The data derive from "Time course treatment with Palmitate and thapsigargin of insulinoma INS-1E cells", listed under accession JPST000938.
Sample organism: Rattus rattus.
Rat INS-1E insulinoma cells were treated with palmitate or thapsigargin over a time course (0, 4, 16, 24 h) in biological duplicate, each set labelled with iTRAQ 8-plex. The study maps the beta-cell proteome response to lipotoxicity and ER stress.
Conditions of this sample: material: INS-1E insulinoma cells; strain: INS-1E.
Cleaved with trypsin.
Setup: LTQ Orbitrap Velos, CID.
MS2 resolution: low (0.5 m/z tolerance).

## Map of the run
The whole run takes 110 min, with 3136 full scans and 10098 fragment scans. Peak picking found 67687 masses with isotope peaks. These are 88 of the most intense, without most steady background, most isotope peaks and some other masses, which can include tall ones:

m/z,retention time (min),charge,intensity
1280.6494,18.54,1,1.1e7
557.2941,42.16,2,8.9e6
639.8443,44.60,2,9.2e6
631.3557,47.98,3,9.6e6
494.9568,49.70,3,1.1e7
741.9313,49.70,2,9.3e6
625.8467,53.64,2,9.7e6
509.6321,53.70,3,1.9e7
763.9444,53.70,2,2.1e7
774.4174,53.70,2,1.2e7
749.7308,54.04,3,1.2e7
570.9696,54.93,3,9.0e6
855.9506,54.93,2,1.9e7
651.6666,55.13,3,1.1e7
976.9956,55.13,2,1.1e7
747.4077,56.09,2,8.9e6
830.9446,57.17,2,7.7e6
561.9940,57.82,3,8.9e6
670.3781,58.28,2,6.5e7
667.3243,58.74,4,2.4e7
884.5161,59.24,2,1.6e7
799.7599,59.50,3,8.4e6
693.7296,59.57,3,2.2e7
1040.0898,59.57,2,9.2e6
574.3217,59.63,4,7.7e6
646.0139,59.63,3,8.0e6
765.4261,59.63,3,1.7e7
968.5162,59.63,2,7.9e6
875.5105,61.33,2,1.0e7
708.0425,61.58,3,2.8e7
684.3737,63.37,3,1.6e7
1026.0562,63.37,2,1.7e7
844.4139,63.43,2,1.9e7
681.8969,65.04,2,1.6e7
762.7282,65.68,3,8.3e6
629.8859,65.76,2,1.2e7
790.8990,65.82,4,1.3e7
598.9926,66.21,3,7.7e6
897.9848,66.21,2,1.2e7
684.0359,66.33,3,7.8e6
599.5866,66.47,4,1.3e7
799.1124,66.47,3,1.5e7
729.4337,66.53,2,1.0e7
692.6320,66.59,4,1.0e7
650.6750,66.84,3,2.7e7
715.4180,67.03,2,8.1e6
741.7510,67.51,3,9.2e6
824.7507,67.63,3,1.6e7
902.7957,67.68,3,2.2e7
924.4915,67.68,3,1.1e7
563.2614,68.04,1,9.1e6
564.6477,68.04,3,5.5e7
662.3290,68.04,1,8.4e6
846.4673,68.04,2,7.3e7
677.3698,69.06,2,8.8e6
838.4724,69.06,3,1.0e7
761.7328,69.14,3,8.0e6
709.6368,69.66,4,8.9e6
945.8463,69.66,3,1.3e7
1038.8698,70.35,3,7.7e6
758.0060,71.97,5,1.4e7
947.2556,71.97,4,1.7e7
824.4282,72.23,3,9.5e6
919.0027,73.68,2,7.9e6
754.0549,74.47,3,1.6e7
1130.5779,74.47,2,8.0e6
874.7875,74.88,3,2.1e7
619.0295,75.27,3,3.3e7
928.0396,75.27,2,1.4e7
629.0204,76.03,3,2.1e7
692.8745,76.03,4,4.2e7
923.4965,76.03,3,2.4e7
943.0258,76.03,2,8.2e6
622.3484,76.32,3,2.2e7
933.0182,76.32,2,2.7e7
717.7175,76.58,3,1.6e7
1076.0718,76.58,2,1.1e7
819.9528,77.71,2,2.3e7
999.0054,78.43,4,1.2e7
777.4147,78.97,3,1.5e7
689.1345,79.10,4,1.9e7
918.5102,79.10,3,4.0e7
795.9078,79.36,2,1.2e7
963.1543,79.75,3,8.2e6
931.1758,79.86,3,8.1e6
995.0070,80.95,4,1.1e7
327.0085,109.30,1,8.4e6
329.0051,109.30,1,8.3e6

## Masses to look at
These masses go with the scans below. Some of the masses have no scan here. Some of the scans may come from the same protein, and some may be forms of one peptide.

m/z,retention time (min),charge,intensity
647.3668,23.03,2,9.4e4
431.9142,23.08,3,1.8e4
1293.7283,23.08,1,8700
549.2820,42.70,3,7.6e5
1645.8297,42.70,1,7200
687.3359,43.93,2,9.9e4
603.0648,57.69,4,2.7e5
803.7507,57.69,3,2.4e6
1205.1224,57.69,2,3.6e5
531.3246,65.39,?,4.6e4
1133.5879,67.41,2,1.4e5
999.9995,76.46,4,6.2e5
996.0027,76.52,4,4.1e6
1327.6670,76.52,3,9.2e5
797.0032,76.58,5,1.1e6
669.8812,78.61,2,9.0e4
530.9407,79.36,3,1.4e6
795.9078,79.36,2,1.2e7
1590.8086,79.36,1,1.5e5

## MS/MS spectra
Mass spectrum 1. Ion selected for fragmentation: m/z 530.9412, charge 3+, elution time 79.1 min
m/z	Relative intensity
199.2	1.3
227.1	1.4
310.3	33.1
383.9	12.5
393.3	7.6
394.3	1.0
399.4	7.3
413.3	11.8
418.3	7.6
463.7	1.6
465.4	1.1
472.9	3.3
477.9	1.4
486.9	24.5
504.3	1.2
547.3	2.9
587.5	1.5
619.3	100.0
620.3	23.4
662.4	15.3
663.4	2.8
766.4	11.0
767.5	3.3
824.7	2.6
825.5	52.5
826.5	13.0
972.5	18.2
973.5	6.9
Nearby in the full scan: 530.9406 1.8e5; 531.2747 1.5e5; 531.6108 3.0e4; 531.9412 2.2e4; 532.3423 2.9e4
First choice: (itraq8)-IEDYFPEFAR 99%
Fragment assignments: 393.3 = y3; 619.3 = y5; 310.3 = y5++; 766.4 = y6; 383.9 = y6++; 418.3 = b1; 547.3 = b2; 662.4 = b3; 825.5 = b4; 413.3 = b4++; 972.5 = b5; 486.9 = b5++; 394.3 = y3 iso1; 620.3 = y5 iso1; 663.4 = b3 iso1; 767.5 = y6 iso1; 826.5 = b4 iso1; 973.5 = b5 iso1

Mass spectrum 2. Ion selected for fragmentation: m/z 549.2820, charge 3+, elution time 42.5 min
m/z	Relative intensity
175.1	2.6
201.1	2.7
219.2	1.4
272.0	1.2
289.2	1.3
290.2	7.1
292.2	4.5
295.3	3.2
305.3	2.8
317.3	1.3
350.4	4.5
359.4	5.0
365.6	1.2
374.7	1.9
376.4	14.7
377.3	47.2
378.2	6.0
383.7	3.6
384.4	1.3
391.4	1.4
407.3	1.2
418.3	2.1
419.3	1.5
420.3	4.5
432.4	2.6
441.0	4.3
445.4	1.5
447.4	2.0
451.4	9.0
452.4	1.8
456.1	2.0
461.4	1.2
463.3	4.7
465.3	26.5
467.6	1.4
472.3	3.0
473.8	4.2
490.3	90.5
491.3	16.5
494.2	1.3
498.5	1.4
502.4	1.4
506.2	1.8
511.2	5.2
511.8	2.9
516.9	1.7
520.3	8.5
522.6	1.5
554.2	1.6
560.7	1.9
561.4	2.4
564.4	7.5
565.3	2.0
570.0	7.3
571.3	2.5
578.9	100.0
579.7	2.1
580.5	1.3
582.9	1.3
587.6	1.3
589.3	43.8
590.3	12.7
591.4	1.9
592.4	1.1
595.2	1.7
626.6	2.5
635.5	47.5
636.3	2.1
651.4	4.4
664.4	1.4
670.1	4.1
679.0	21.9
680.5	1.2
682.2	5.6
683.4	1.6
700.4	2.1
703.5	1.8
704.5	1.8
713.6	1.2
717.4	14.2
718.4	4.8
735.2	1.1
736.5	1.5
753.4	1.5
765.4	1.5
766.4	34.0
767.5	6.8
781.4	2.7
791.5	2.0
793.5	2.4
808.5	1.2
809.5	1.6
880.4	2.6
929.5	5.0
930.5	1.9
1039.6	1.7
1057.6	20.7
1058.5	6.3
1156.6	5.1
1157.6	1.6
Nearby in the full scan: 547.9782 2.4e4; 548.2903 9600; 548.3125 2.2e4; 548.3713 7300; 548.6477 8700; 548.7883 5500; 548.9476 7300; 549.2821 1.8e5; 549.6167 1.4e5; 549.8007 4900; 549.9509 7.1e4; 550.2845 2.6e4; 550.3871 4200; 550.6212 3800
First choice: (itraq8)-ASTSDYQVISDR 99%
Fragment assignments: 175.1 = y1; 290.2 = y2; 377.3 = y3; 490.3 = y4; 589.3 = y5; 295.3 = y5++; 717.4 = y6; 880.4 = y7; 376.4 = b1; 463.3 = b2; 564.4 = b3; 651.4 = b4; 766.4 = b5; 929.5 = b6; 465.3 = b6++; 1057.6 = b7; 1156.6 = b8; 578.9 = b8++; 635.5 = b9++; 679.0 = b10++; 472.3 = y4-H2O; 571.3 = y5-H2O; 700.4 = y6-NH3; 520.3 = b7-H2O++; 570.0 = b8-H2O++; 378.2 = y3 iso1; 491.3 = y4 iso1; 565.3 = b3 iso1; 590.3 = y5 iso1; 718.4 = y6 iso1; 767.5 = b5 iso1; 930.5 = b6 iso1; 1058.5 = b7 iso1; 1157.6 = b8 iso1

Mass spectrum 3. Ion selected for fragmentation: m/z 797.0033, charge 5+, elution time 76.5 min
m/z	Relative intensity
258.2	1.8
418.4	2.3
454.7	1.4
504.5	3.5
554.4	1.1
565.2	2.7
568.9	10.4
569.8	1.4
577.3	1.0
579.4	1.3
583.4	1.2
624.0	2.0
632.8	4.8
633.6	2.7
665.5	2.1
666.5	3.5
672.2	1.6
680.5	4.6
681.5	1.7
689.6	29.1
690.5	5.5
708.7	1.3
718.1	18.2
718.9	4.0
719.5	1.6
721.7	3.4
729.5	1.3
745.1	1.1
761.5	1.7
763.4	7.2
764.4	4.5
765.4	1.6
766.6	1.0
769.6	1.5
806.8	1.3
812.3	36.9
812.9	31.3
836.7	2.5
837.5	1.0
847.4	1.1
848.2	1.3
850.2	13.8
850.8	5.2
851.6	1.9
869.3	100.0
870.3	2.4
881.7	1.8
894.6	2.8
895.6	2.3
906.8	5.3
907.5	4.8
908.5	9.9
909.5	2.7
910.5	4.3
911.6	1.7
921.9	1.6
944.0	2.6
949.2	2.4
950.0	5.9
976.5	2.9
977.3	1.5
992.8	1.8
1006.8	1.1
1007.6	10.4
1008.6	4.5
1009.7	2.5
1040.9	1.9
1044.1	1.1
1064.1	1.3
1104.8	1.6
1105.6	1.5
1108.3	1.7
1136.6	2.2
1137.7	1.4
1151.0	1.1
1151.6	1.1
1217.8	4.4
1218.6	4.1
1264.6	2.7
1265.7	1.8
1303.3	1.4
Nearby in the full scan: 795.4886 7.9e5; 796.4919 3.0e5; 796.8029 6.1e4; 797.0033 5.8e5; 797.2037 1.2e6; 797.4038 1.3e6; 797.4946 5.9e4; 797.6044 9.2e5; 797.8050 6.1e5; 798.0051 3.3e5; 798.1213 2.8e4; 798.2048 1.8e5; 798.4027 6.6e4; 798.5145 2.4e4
First choice: (itraq8)-LM(ox)DLDVEQLGIPEQEYSC(cam)VVK(itraq8)M(ox)PSGEFAR 99%
Fragment assignments: 666.5 = y6; 763.4 = y7; 910.5 = y8; 721.7 = y10++; 894.6 = y13++; 1217.8 = y18++; 812.3 = y18+++; 850.2 = y19+++; 418.4 = b1; 680.5 = b3; 908.5 = b5; 1007.6 = b6; 1136.6 = b7; 568.9 = b7++; 1264.6 = b8; 689.6 = b9++; 718.1 = b10++; 681.5 = b3 iso1; 764.4 = y7 iso1; 909.5 = b5 iso1; 911.6 = y8 iso1; 1008.6 = b6 iso1; 1137.7 = b7 iso1; 1265.7 = b8 iso1

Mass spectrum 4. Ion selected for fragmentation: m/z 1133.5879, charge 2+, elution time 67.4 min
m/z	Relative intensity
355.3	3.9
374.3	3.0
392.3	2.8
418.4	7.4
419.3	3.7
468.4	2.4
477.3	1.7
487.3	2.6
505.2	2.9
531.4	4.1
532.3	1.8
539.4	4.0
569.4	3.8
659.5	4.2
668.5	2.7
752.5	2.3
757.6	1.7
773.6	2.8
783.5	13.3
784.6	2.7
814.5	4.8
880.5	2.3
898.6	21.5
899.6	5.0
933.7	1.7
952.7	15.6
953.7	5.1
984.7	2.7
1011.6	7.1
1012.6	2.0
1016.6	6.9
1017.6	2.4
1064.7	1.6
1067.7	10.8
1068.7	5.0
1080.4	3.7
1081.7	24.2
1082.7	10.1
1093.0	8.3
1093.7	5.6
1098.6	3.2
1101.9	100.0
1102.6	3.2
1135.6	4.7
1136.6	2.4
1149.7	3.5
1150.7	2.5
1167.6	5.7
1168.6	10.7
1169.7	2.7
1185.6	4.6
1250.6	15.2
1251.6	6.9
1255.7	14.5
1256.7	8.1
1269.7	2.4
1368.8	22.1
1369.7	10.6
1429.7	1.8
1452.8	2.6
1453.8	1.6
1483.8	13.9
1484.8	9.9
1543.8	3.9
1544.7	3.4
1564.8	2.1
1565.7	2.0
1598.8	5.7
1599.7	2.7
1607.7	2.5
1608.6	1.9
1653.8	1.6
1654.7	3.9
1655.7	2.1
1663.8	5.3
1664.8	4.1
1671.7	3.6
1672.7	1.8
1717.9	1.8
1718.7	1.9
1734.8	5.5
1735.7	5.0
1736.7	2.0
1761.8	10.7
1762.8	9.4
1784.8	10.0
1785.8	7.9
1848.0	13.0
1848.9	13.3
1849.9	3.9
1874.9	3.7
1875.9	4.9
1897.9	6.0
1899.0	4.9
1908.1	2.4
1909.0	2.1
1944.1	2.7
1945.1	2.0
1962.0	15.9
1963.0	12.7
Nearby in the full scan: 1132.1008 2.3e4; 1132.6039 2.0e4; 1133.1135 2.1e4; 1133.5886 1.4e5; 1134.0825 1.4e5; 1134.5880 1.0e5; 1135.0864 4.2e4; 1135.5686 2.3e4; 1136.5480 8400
First choice: (itraq8)-SIYDDISSPGLGSTPLPSR 90%
Fragment assignments: 569.4 = y5; 814.5 = y8; 984.7 = y10; 1081.7 = y11; 1168.6 = y12; 1255.7 = y13; 1368.8 = y14; 1483.8 = y15; 1598.8 = y16; 1761.8 = y17; 1874.9 = y18; 392.3 = b1; 505.2 = b2; 668.5 = b3; 783.5 = b4; 898.6 = b5; 1011.6 = b6; 1098.6 = b7; 1185.6 = b8; 1452.8 = b11; 1908.1 = b16; 487.3 = b2-H2O; 880.5 = b5-H2O; 1167.6 = b8-H2O; 477.3 = a2; 784.6 = b4 iso1; 899.6 = b5 iso1; 1012.6 = b6 iso1; 1082.7 = y11 iso1; 1169.7 = y12 iso1; 1256.7 = y13 iso1; 1369.7 = y14 iso1; 1453.8 = b11 iso1; 1484.8 = y15 iso1; 1599.7 = y16 iso1; 1762.8 = y17 iso1; 1875.9 = y18 iso1; 1909.0 = b16 iso1

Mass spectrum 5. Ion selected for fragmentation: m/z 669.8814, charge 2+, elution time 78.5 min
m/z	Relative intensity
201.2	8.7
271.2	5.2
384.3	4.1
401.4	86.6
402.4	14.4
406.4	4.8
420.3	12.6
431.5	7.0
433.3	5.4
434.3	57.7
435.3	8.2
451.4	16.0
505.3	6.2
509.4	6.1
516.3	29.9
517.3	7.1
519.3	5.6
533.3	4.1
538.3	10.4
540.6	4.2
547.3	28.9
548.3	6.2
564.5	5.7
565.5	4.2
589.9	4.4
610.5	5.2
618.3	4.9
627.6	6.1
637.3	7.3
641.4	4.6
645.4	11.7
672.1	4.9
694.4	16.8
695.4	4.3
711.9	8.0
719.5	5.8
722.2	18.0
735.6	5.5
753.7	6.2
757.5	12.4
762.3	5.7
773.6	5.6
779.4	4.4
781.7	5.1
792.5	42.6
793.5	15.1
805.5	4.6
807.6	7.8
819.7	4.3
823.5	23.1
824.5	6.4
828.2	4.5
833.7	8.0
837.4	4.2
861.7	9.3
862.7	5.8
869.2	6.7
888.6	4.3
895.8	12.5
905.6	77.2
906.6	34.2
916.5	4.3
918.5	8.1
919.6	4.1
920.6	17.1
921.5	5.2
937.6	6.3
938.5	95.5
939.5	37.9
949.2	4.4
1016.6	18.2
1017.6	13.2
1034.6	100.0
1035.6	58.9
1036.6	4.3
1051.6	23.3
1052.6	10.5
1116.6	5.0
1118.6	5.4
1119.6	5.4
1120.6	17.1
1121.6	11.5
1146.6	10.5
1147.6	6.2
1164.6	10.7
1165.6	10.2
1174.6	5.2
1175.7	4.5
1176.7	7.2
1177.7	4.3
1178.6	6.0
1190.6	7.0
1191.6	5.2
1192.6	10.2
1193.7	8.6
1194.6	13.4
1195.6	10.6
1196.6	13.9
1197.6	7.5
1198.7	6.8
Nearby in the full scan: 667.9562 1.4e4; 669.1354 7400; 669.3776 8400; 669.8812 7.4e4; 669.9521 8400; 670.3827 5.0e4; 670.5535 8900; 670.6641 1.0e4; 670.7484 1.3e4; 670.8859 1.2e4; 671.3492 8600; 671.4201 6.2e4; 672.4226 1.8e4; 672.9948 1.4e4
First choice: (itraq8)-ELFEDLLR 99%
Fragment assignments: 401.4 = y3; 516.3 = y4; 645.4 = y5; 792.5 = y6; 905.6 = y7; 434.3 = b1; 547.3 = b2; 694.4 = b3; 823.5 = b4; 938.5 = b5; 1051.6 = b6; 1164.6 = b7; 271.2 = y2-NH3; 384.3 = y3-NH3; 805.5 = b4-H2O; 920.6 = b5-H2O; 1146.6 = b7-H2O; 406.4 = a1; 519.3 = a2; 402.4 = y3 iso1; 435.3 = b1 iso1; 517.3 = y4 iso1; 548.3 = b2 iso1; 695.4 = b3 iso1; 793.5 = y6 iso1; 824.5 = b4 iso1; 906.6 = y7 iso1; 921.5 = b5-H2O iso1; 939.5 = b5 iso1; 1052.6 = b6 iso1; 1147.6 = b7-H2O iso1

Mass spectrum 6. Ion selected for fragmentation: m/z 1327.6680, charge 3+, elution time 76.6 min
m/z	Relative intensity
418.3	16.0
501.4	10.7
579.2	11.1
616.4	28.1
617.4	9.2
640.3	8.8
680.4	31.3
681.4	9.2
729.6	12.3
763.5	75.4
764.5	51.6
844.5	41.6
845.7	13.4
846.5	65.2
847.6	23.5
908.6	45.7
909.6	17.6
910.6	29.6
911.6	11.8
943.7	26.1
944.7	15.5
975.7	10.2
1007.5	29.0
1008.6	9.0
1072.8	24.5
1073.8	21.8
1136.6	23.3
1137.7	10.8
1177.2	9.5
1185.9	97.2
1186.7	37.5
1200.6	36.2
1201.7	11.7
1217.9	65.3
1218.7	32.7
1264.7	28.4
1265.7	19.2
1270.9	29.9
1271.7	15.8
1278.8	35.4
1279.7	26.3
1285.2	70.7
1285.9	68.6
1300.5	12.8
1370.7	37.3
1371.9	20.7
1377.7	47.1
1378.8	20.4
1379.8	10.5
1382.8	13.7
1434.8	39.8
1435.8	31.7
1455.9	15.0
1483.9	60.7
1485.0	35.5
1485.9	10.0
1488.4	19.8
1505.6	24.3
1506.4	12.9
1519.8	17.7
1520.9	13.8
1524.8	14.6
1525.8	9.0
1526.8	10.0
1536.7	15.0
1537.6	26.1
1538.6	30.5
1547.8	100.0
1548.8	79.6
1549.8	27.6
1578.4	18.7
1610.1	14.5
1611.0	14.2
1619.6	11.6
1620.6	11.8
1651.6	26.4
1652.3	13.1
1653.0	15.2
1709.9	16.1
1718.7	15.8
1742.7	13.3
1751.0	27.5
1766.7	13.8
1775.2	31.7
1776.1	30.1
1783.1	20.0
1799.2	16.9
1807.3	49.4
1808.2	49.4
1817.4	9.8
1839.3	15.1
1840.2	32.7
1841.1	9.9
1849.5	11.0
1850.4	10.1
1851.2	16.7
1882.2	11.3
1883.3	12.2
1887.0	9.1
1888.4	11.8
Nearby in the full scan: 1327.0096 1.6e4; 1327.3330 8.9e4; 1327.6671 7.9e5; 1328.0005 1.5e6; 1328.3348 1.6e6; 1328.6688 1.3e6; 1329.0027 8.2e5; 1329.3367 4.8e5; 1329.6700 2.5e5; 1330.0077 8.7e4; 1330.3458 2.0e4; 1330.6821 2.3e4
The same neutral mass as scan 3, in a different charge state and at about the same time. Shared peaks include scan 3's b3, b5, b6, b7, b8, y7, y8 and y18++.
First choice: (itraq8)-LM(ox)DLDVEQLGIPEQEYSC(cam)VVK(itraq8)M(ox)PSGEFAR 90%
Fragment assignments: 579.2 = y5; 763.5 = y7; 910.6 = y8; 1217.9 = y18++; 1537.6 = y24++; 1651.6 = y26++; 418.3 = b1; 680.4 = b3; 908.6 = b5; 1007.5 = b6; 1136.6 = b7; 1264.7 = b8; 1377.7 = b9; 1434.8 = b10; 1547.8 = b11; 1270.9 = b19++; 1610.1 = b22++; 1519.8 = a11; 681.4 = b3 iso1; 909.6 = b5 iso1; 911.6 = y8 iso1; 1008.6 = b6 iso1; 1137.7 = b7 iso1; 1265.7 = b8 iso1; 1378.8 = b9 iso1; 1435.8 = b10 iso1; 1548.8 = b11 iso1

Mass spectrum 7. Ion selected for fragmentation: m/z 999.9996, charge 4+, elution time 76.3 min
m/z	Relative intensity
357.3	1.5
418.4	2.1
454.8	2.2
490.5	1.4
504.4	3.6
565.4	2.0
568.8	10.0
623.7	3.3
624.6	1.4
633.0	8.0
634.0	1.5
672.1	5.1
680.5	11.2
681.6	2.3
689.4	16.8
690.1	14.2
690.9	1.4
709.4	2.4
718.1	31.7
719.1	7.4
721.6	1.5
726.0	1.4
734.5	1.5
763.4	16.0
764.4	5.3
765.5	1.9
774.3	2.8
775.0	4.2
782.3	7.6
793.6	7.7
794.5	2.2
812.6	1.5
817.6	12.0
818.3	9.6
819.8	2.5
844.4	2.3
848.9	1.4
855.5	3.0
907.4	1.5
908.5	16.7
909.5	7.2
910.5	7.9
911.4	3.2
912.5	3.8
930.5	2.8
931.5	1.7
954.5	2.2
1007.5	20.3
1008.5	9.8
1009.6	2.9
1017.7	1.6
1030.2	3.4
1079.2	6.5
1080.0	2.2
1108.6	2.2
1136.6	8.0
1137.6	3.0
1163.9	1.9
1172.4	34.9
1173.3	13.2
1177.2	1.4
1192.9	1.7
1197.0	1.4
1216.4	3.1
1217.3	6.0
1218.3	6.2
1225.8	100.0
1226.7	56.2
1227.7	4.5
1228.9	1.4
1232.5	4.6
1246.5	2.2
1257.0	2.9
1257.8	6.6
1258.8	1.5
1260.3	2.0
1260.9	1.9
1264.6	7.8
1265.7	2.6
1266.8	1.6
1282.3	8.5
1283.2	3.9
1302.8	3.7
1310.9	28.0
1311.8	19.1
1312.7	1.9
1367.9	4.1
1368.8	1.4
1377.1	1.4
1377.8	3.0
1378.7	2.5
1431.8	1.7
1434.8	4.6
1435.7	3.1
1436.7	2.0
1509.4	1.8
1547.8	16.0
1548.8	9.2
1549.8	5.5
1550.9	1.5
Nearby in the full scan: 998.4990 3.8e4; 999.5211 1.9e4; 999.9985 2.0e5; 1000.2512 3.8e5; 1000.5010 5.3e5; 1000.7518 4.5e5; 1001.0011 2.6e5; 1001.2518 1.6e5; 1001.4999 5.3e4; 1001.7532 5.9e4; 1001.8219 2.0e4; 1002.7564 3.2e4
First choice: (itraq8)-LM(ox)DLDVEQLGIPEQEYSC(cam)VVK(itraq8)M(diox)PSGEFAR 35%
Fragment assignments: 763.4 = y7; 1225.8 = y18++; 817.6 = y18+++; 1282.3 = y19++; 1310.9 = y20++; 418.4 = b1; 565.4 = b2; 680.5 = b3; 793.6 = b4; 908.5 = b5; 1007.5 = b6; 1136.6 = b7; 568.8 = b7++; 1264.6 = b8; 633.0 = b8++; 1377.8 = b9; 689.4 = b9++; 1434.8 = b10; 718.1 = b10++; 1547.8 = b11; 681.6 = b3 iso1; 764.4 = y7 iso1; 794.5 = b4 iso1; 1008.5 = b6 iso1; 1137.6 = b7 iso1; 1265.7 = b8 iso1; 1378.7 = b9 iso1; 1435.7 = b10 iso1; 1548.8 = b11 iso1

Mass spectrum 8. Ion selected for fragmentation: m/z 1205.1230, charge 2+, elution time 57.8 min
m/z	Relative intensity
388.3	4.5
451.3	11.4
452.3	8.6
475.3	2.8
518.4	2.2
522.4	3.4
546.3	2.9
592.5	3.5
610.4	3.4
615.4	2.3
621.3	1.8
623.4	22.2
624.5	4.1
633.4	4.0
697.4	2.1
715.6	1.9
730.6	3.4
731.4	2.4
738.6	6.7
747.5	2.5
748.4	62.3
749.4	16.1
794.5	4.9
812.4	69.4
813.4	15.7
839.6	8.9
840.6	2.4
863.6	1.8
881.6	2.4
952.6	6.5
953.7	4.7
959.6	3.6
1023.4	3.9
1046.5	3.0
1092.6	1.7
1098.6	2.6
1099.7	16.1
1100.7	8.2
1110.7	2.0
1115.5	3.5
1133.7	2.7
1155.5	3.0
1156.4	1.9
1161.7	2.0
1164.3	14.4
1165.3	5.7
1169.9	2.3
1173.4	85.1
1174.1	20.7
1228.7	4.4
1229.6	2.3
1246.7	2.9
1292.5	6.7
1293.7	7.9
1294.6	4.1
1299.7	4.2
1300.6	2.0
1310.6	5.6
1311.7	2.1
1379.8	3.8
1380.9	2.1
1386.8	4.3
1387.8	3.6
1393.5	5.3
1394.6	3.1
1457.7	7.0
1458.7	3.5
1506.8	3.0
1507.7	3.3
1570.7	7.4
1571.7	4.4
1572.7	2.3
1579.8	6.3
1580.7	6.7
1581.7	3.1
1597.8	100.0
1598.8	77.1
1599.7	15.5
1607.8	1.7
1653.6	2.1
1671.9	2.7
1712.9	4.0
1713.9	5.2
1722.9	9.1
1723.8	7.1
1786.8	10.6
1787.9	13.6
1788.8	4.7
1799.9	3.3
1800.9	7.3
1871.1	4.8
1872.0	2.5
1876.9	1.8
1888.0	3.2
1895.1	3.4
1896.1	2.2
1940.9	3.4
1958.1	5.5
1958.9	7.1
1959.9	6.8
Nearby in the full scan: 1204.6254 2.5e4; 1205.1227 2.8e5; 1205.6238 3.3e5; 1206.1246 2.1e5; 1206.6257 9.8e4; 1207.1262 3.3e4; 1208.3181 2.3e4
First choice: (itraq8)-M(ox)SASDPNSSIFLTDTAK(itraq8) 99%
Fragment assignments: 451.3 = y1; 522.4 = y2; 623.4 = y3; 738.6 = y4; 839.6 = y5; 952.6 = y6; 1099.7 = y7; 1299.7 = y9; 1386.8 = y10; 1597.8 = y12; 1712.9 = y13; 1799.9 = y14; 1871.1 = y15; 1958.1 = y16; 452.3 = b1; 610.4 = b3; 697.4 = b4; 812.4 = b5; 1023.4 = b7; 1110.7 = b8; 1310.6 = b10; 1457.7 = b11; 1570.7 = b12; 1671.9 = b13; 1786.8 = b14; 1888.0 = b15; 1958.9 = b16; 1579.8 = y12-H2O; 592.5 = b3-H2O; 794.5 = b5-H2O; 1293.7 = b10-NH3; 624.5 = y3 iso1; 813.4 = b5 iso1; 840.6 = y5 iso1; 953.7 = y6 iso1; 1100.7 = y7 iso1; 1294.6 = b10-NH3 iso1; 1300.6 = y9 iso1; 1311.7 = b10 iso1; 1387.8 = y10 iso1; 1458.7 = b11 iso1; 1571.7 = b12 iso1; 1598.8 = y12 iso1; 1713.9 = y13 iso1; 1787.9 = b14 iso1; 1872.0 = y15 iso1; 1959.9 = b16 iso1

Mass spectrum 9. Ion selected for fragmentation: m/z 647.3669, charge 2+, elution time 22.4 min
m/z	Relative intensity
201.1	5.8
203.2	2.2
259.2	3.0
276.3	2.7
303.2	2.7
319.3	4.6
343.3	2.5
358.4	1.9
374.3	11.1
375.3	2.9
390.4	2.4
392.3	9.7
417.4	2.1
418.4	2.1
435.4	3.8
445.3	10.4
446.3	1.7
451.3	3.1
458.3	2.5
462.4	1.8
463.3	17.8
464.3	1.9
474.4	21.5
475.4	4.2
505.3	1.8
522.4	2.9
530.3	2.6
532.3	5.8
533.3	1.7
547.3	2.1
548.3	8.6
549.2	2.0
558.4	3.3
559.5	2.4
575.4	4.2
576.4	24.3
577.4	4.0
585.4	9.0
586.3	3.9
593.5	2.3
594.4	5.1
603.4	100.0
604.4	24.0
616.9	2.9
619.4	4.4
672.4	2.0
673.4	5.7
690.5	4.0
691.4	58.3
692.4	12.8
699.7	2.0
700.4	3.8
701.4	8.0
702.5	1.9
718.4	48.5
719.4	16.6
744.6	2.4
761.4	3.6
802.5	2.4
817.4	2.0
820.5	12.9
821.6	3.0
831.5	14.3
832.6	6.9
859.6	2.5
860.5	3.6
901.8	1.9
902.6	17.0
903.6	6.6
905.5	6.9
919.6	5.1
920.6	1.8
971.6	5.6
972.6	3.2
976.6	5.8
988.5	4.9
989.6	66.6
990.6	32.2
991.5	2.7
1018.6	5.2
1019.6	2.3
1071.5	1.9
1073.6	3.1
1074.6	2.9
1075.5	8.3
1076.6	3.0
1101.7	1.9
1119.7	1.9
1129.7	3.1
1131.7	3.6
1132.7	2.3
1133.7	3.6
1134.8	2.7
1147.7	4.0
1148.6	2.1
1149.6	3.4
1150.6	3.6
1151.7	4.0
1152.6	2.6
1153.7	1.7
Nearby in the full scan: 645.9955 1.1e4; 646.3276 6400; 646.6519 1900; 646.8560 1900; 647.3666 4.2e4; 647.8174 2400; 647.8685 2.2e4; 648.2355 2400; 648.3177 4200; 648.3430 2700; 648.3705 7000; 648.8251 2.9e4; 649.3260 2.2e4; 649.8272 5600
First choice: (itraq8)-SAIN(deam)EVVTR 99%
Fragment assignments: 276.3 = y2; 474.4 = y4; 603.4 = y5; 718.4 = y6; 831.5 = y7; 902.6 = y8; 392.3 = b1; 463.3 = b2; 576.4 = b3; 691.4 = b4; 820.5 = b5; 919.6 = b6; 1018.6 = b7; 1119.7 = b8; 259.2 = y2-NH3; 585.4 = y5-H2O; 700.4 = y6-H2O; 701.4 = y6-NH3; 445.3 = b2-H2O; 558.4 = b3-H2O; 673.4 = b4-H2O; 802.5 = b5-H2O; 435.4 = a2; 548.3 = a3; 446.3 = b2-H2O iso1; 464.3 = b2 iso1; 475.4 = y4 iso1; 577.4 = b3 iso1; 604.4 = y5 iso1; 692.4 = b4 iso1; 702.5 = y6-NH3 iso1; 719.4 = y6 iso1; 821.6 = b5 iso1; 832.6 = y7 iso1; 903.6 = y8 iso1; 920.6 = b6 iso1; 1019.6 = b7 iso1

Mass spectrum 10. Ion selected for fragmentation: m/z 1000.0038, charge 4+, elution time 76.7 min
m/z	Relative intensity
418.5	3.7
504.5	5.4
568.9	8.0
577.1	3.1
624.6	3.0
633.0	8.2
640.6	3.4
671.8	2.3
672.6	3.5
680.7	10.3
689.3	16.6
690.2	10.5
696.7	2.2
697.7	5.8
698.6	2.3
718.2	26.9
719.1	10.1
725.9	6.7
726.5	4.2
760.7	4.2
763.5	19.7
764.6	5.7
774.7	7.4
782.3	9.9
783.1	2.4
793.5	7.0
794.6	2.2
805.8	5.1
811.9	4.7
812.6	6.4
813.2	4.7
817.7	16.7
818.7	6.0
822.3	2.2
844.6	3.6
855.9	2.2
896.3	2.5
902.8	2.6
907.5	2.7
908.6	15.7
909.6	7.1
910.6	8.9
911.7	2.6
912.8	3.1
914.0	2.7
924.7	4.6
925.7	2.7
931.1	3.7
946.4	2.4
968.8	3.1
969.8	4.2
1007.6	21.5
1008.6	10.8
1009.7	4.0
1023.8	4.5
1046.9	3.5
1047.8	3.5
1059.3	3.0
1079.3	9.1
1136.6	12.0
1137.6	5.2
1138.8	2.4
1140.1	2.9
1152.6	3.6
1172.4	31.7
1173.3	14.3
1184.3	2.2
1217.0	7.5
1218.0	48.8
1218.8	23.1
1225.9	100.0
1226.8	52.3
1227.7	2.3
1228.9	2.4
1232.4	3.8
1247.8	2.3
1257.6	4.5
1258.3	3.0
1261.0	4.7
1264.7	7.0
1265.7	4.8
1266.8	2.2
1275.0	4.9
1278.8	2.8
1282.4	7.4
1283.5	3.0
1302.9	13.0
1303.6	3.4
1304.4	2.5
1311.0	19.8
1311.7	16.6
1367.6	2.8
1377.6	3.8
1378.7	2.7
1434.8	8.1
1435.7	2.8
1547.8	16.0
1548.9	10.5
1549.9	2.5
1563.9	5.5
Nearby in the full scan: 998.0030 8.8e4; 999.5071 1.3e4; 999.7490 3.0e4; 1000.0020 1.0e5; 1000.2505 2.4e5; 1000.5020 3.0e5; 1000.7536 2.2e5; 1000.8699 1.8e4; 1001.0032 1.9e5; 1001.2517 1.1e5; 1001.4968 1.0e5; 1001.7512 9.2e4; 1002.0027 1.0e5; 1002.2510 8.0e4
First choice: (itraq8)-LM(ox)DLDVEQLGIPEQEYSC(cam)VVK(itraq8)M(diox)PSGEFAR 35%
Fragment assignments: 763.5 = y7; 1225.9 = y18++; 817.7 = y18+++; 1282.4 = y19++; 1311.0 = y20++; 418.5 = b1; 793.5 = b4; 908.6 = b5; 1007.6 = b6; 1136.6 = b7; 568.9 = b7++; 1264.7 = b8; 633.0 = b8++; 1434.8 = b10; 718.2 = b10++; 1547.8 = b11; 764.6 = y7 iso1; 794.6 = b4 iso1; 909.6 = b5 iso1; 1008.6 = b6 iso1; 1137.6 = b7 iso1; 1265.7 = b8 iso1; 1435.7 = b10 iso1; 1548.9 = b11 iso1

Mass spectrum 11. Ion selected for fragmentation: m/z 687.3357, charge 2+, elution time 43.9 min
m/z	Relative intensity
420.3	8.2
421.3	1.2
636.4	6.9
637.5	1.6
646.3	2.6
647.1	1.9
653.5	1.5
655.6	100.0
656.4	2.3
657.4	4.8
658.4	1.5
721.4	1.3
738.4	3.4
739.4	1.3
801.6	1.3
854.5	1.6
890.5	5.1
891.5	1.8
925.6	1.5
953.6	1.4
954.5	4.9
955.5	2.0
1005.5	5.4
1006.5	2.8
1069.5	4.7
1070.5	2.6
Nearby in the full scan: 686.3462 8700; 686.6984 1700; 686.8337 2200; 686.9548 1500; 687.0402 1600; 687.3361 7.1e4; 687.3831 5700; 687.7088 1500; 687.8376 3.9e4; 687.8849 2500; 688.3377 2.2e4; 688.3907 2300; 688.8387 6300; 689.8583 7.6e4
First choice: (itraq8)-DTDW(diox)VM(ox)VR 40%
Fragment assignments: 738.4 = y5; 954.5 = y7; 420.3 = b1; 636.4 = b3; 854.5 = b4; 953.6 = b5; 637.5 = b3 iso1; 739.4 = y5 iso1; 955.5 = y7 iso1

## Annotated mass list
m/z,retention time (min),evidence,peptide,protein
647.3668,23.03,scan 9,(itraq8)-SAIN(deam)EVVTR,Rpl31
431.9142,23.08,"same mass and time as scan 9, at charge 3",(itraq8)-SAIN(deam)EVVTR,Rpl31
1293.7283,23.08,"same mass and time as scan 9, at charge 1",(itraq8)-SAIN(deam)EVVTR,Rpl31
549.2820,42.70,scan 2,(itraq8)-ASTSDYQVISDR,Nup35
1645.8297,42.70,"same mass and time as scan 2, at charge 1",(itraq8)-ASTSDYQVISDR,Nup35
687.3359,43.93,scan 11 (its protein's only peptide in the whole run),(itraq8)-DTDW(diox)VM(ox)VR (only a guess),"Pi4k2a, if the peptide is right (rests on one peptide)"
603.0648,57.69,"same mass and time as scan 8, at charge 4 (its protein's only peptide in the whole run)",(itraq8)-M(ox)SASDPNSSIFLTDTAK(itraq8),Wars1 (rests on one peptide)
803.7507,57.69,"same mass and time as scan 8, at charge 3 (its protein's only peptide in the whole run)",(itraq8)-M(ox)SASDPNSSIFLTDTAK(itraq8),Wars1 (rests on one peptide)
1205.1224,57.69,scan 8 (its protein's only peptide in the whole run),(itraq8)-M(ox)SASDPNSSIFLTDTAK(itraq8),Wars1 (rests on one peptide)
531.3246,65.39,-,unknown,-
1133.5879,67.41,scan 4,(itraq8)-SIYDDISSPGLGSTPLPSR,Nup35
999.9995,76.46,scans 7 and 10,(itraq8)-LM(ox)DLDVEQLGIPEQEYSC(cam)VVK(itraq8)M(diox)PSGEFAR (only a guess),"Pcna, if the peptide is right"
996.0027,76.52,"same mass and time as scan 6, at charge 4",(itraq8)-LM(ox)DLDVEQLGIPEQEYSC(cam)VVK(itraq8)M(ox)PSGEFAR,Pcna
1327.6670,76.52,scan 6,(itraq8)-LM(ox)DLDVEQLGIPEQEYSC(cam)VVK(itraq8)M(ox)PSGEFAR,Pcna
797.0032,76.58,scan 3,(itraq8)-LM(ox)DLDVEQLGIPEQEYSC(cam)VVK(itraq8)M(ox)PSGEFAR,Pcna
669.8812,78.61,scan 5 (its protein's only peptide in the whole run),(itraq8)-ELFEDLLR,Spart (rests on one peptide)
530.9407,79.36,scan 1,(itraq8)-IEDYFPEFAR,Gnas
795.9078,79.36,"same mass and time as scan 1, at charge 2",(itraq8)-IEDYFPEFAR,Gnas
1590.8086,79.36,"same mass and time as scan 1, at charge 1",(itraq8)-IEDYFPEFAR,Gnas

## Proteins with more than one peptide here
- Scans 2 and 4: 2 peptides of Nucleoporin NUP35 (Nup35, Q68FY1, Rattus norvegicus). These scans cover residues 93-111 and 294-305 of its 325 residues.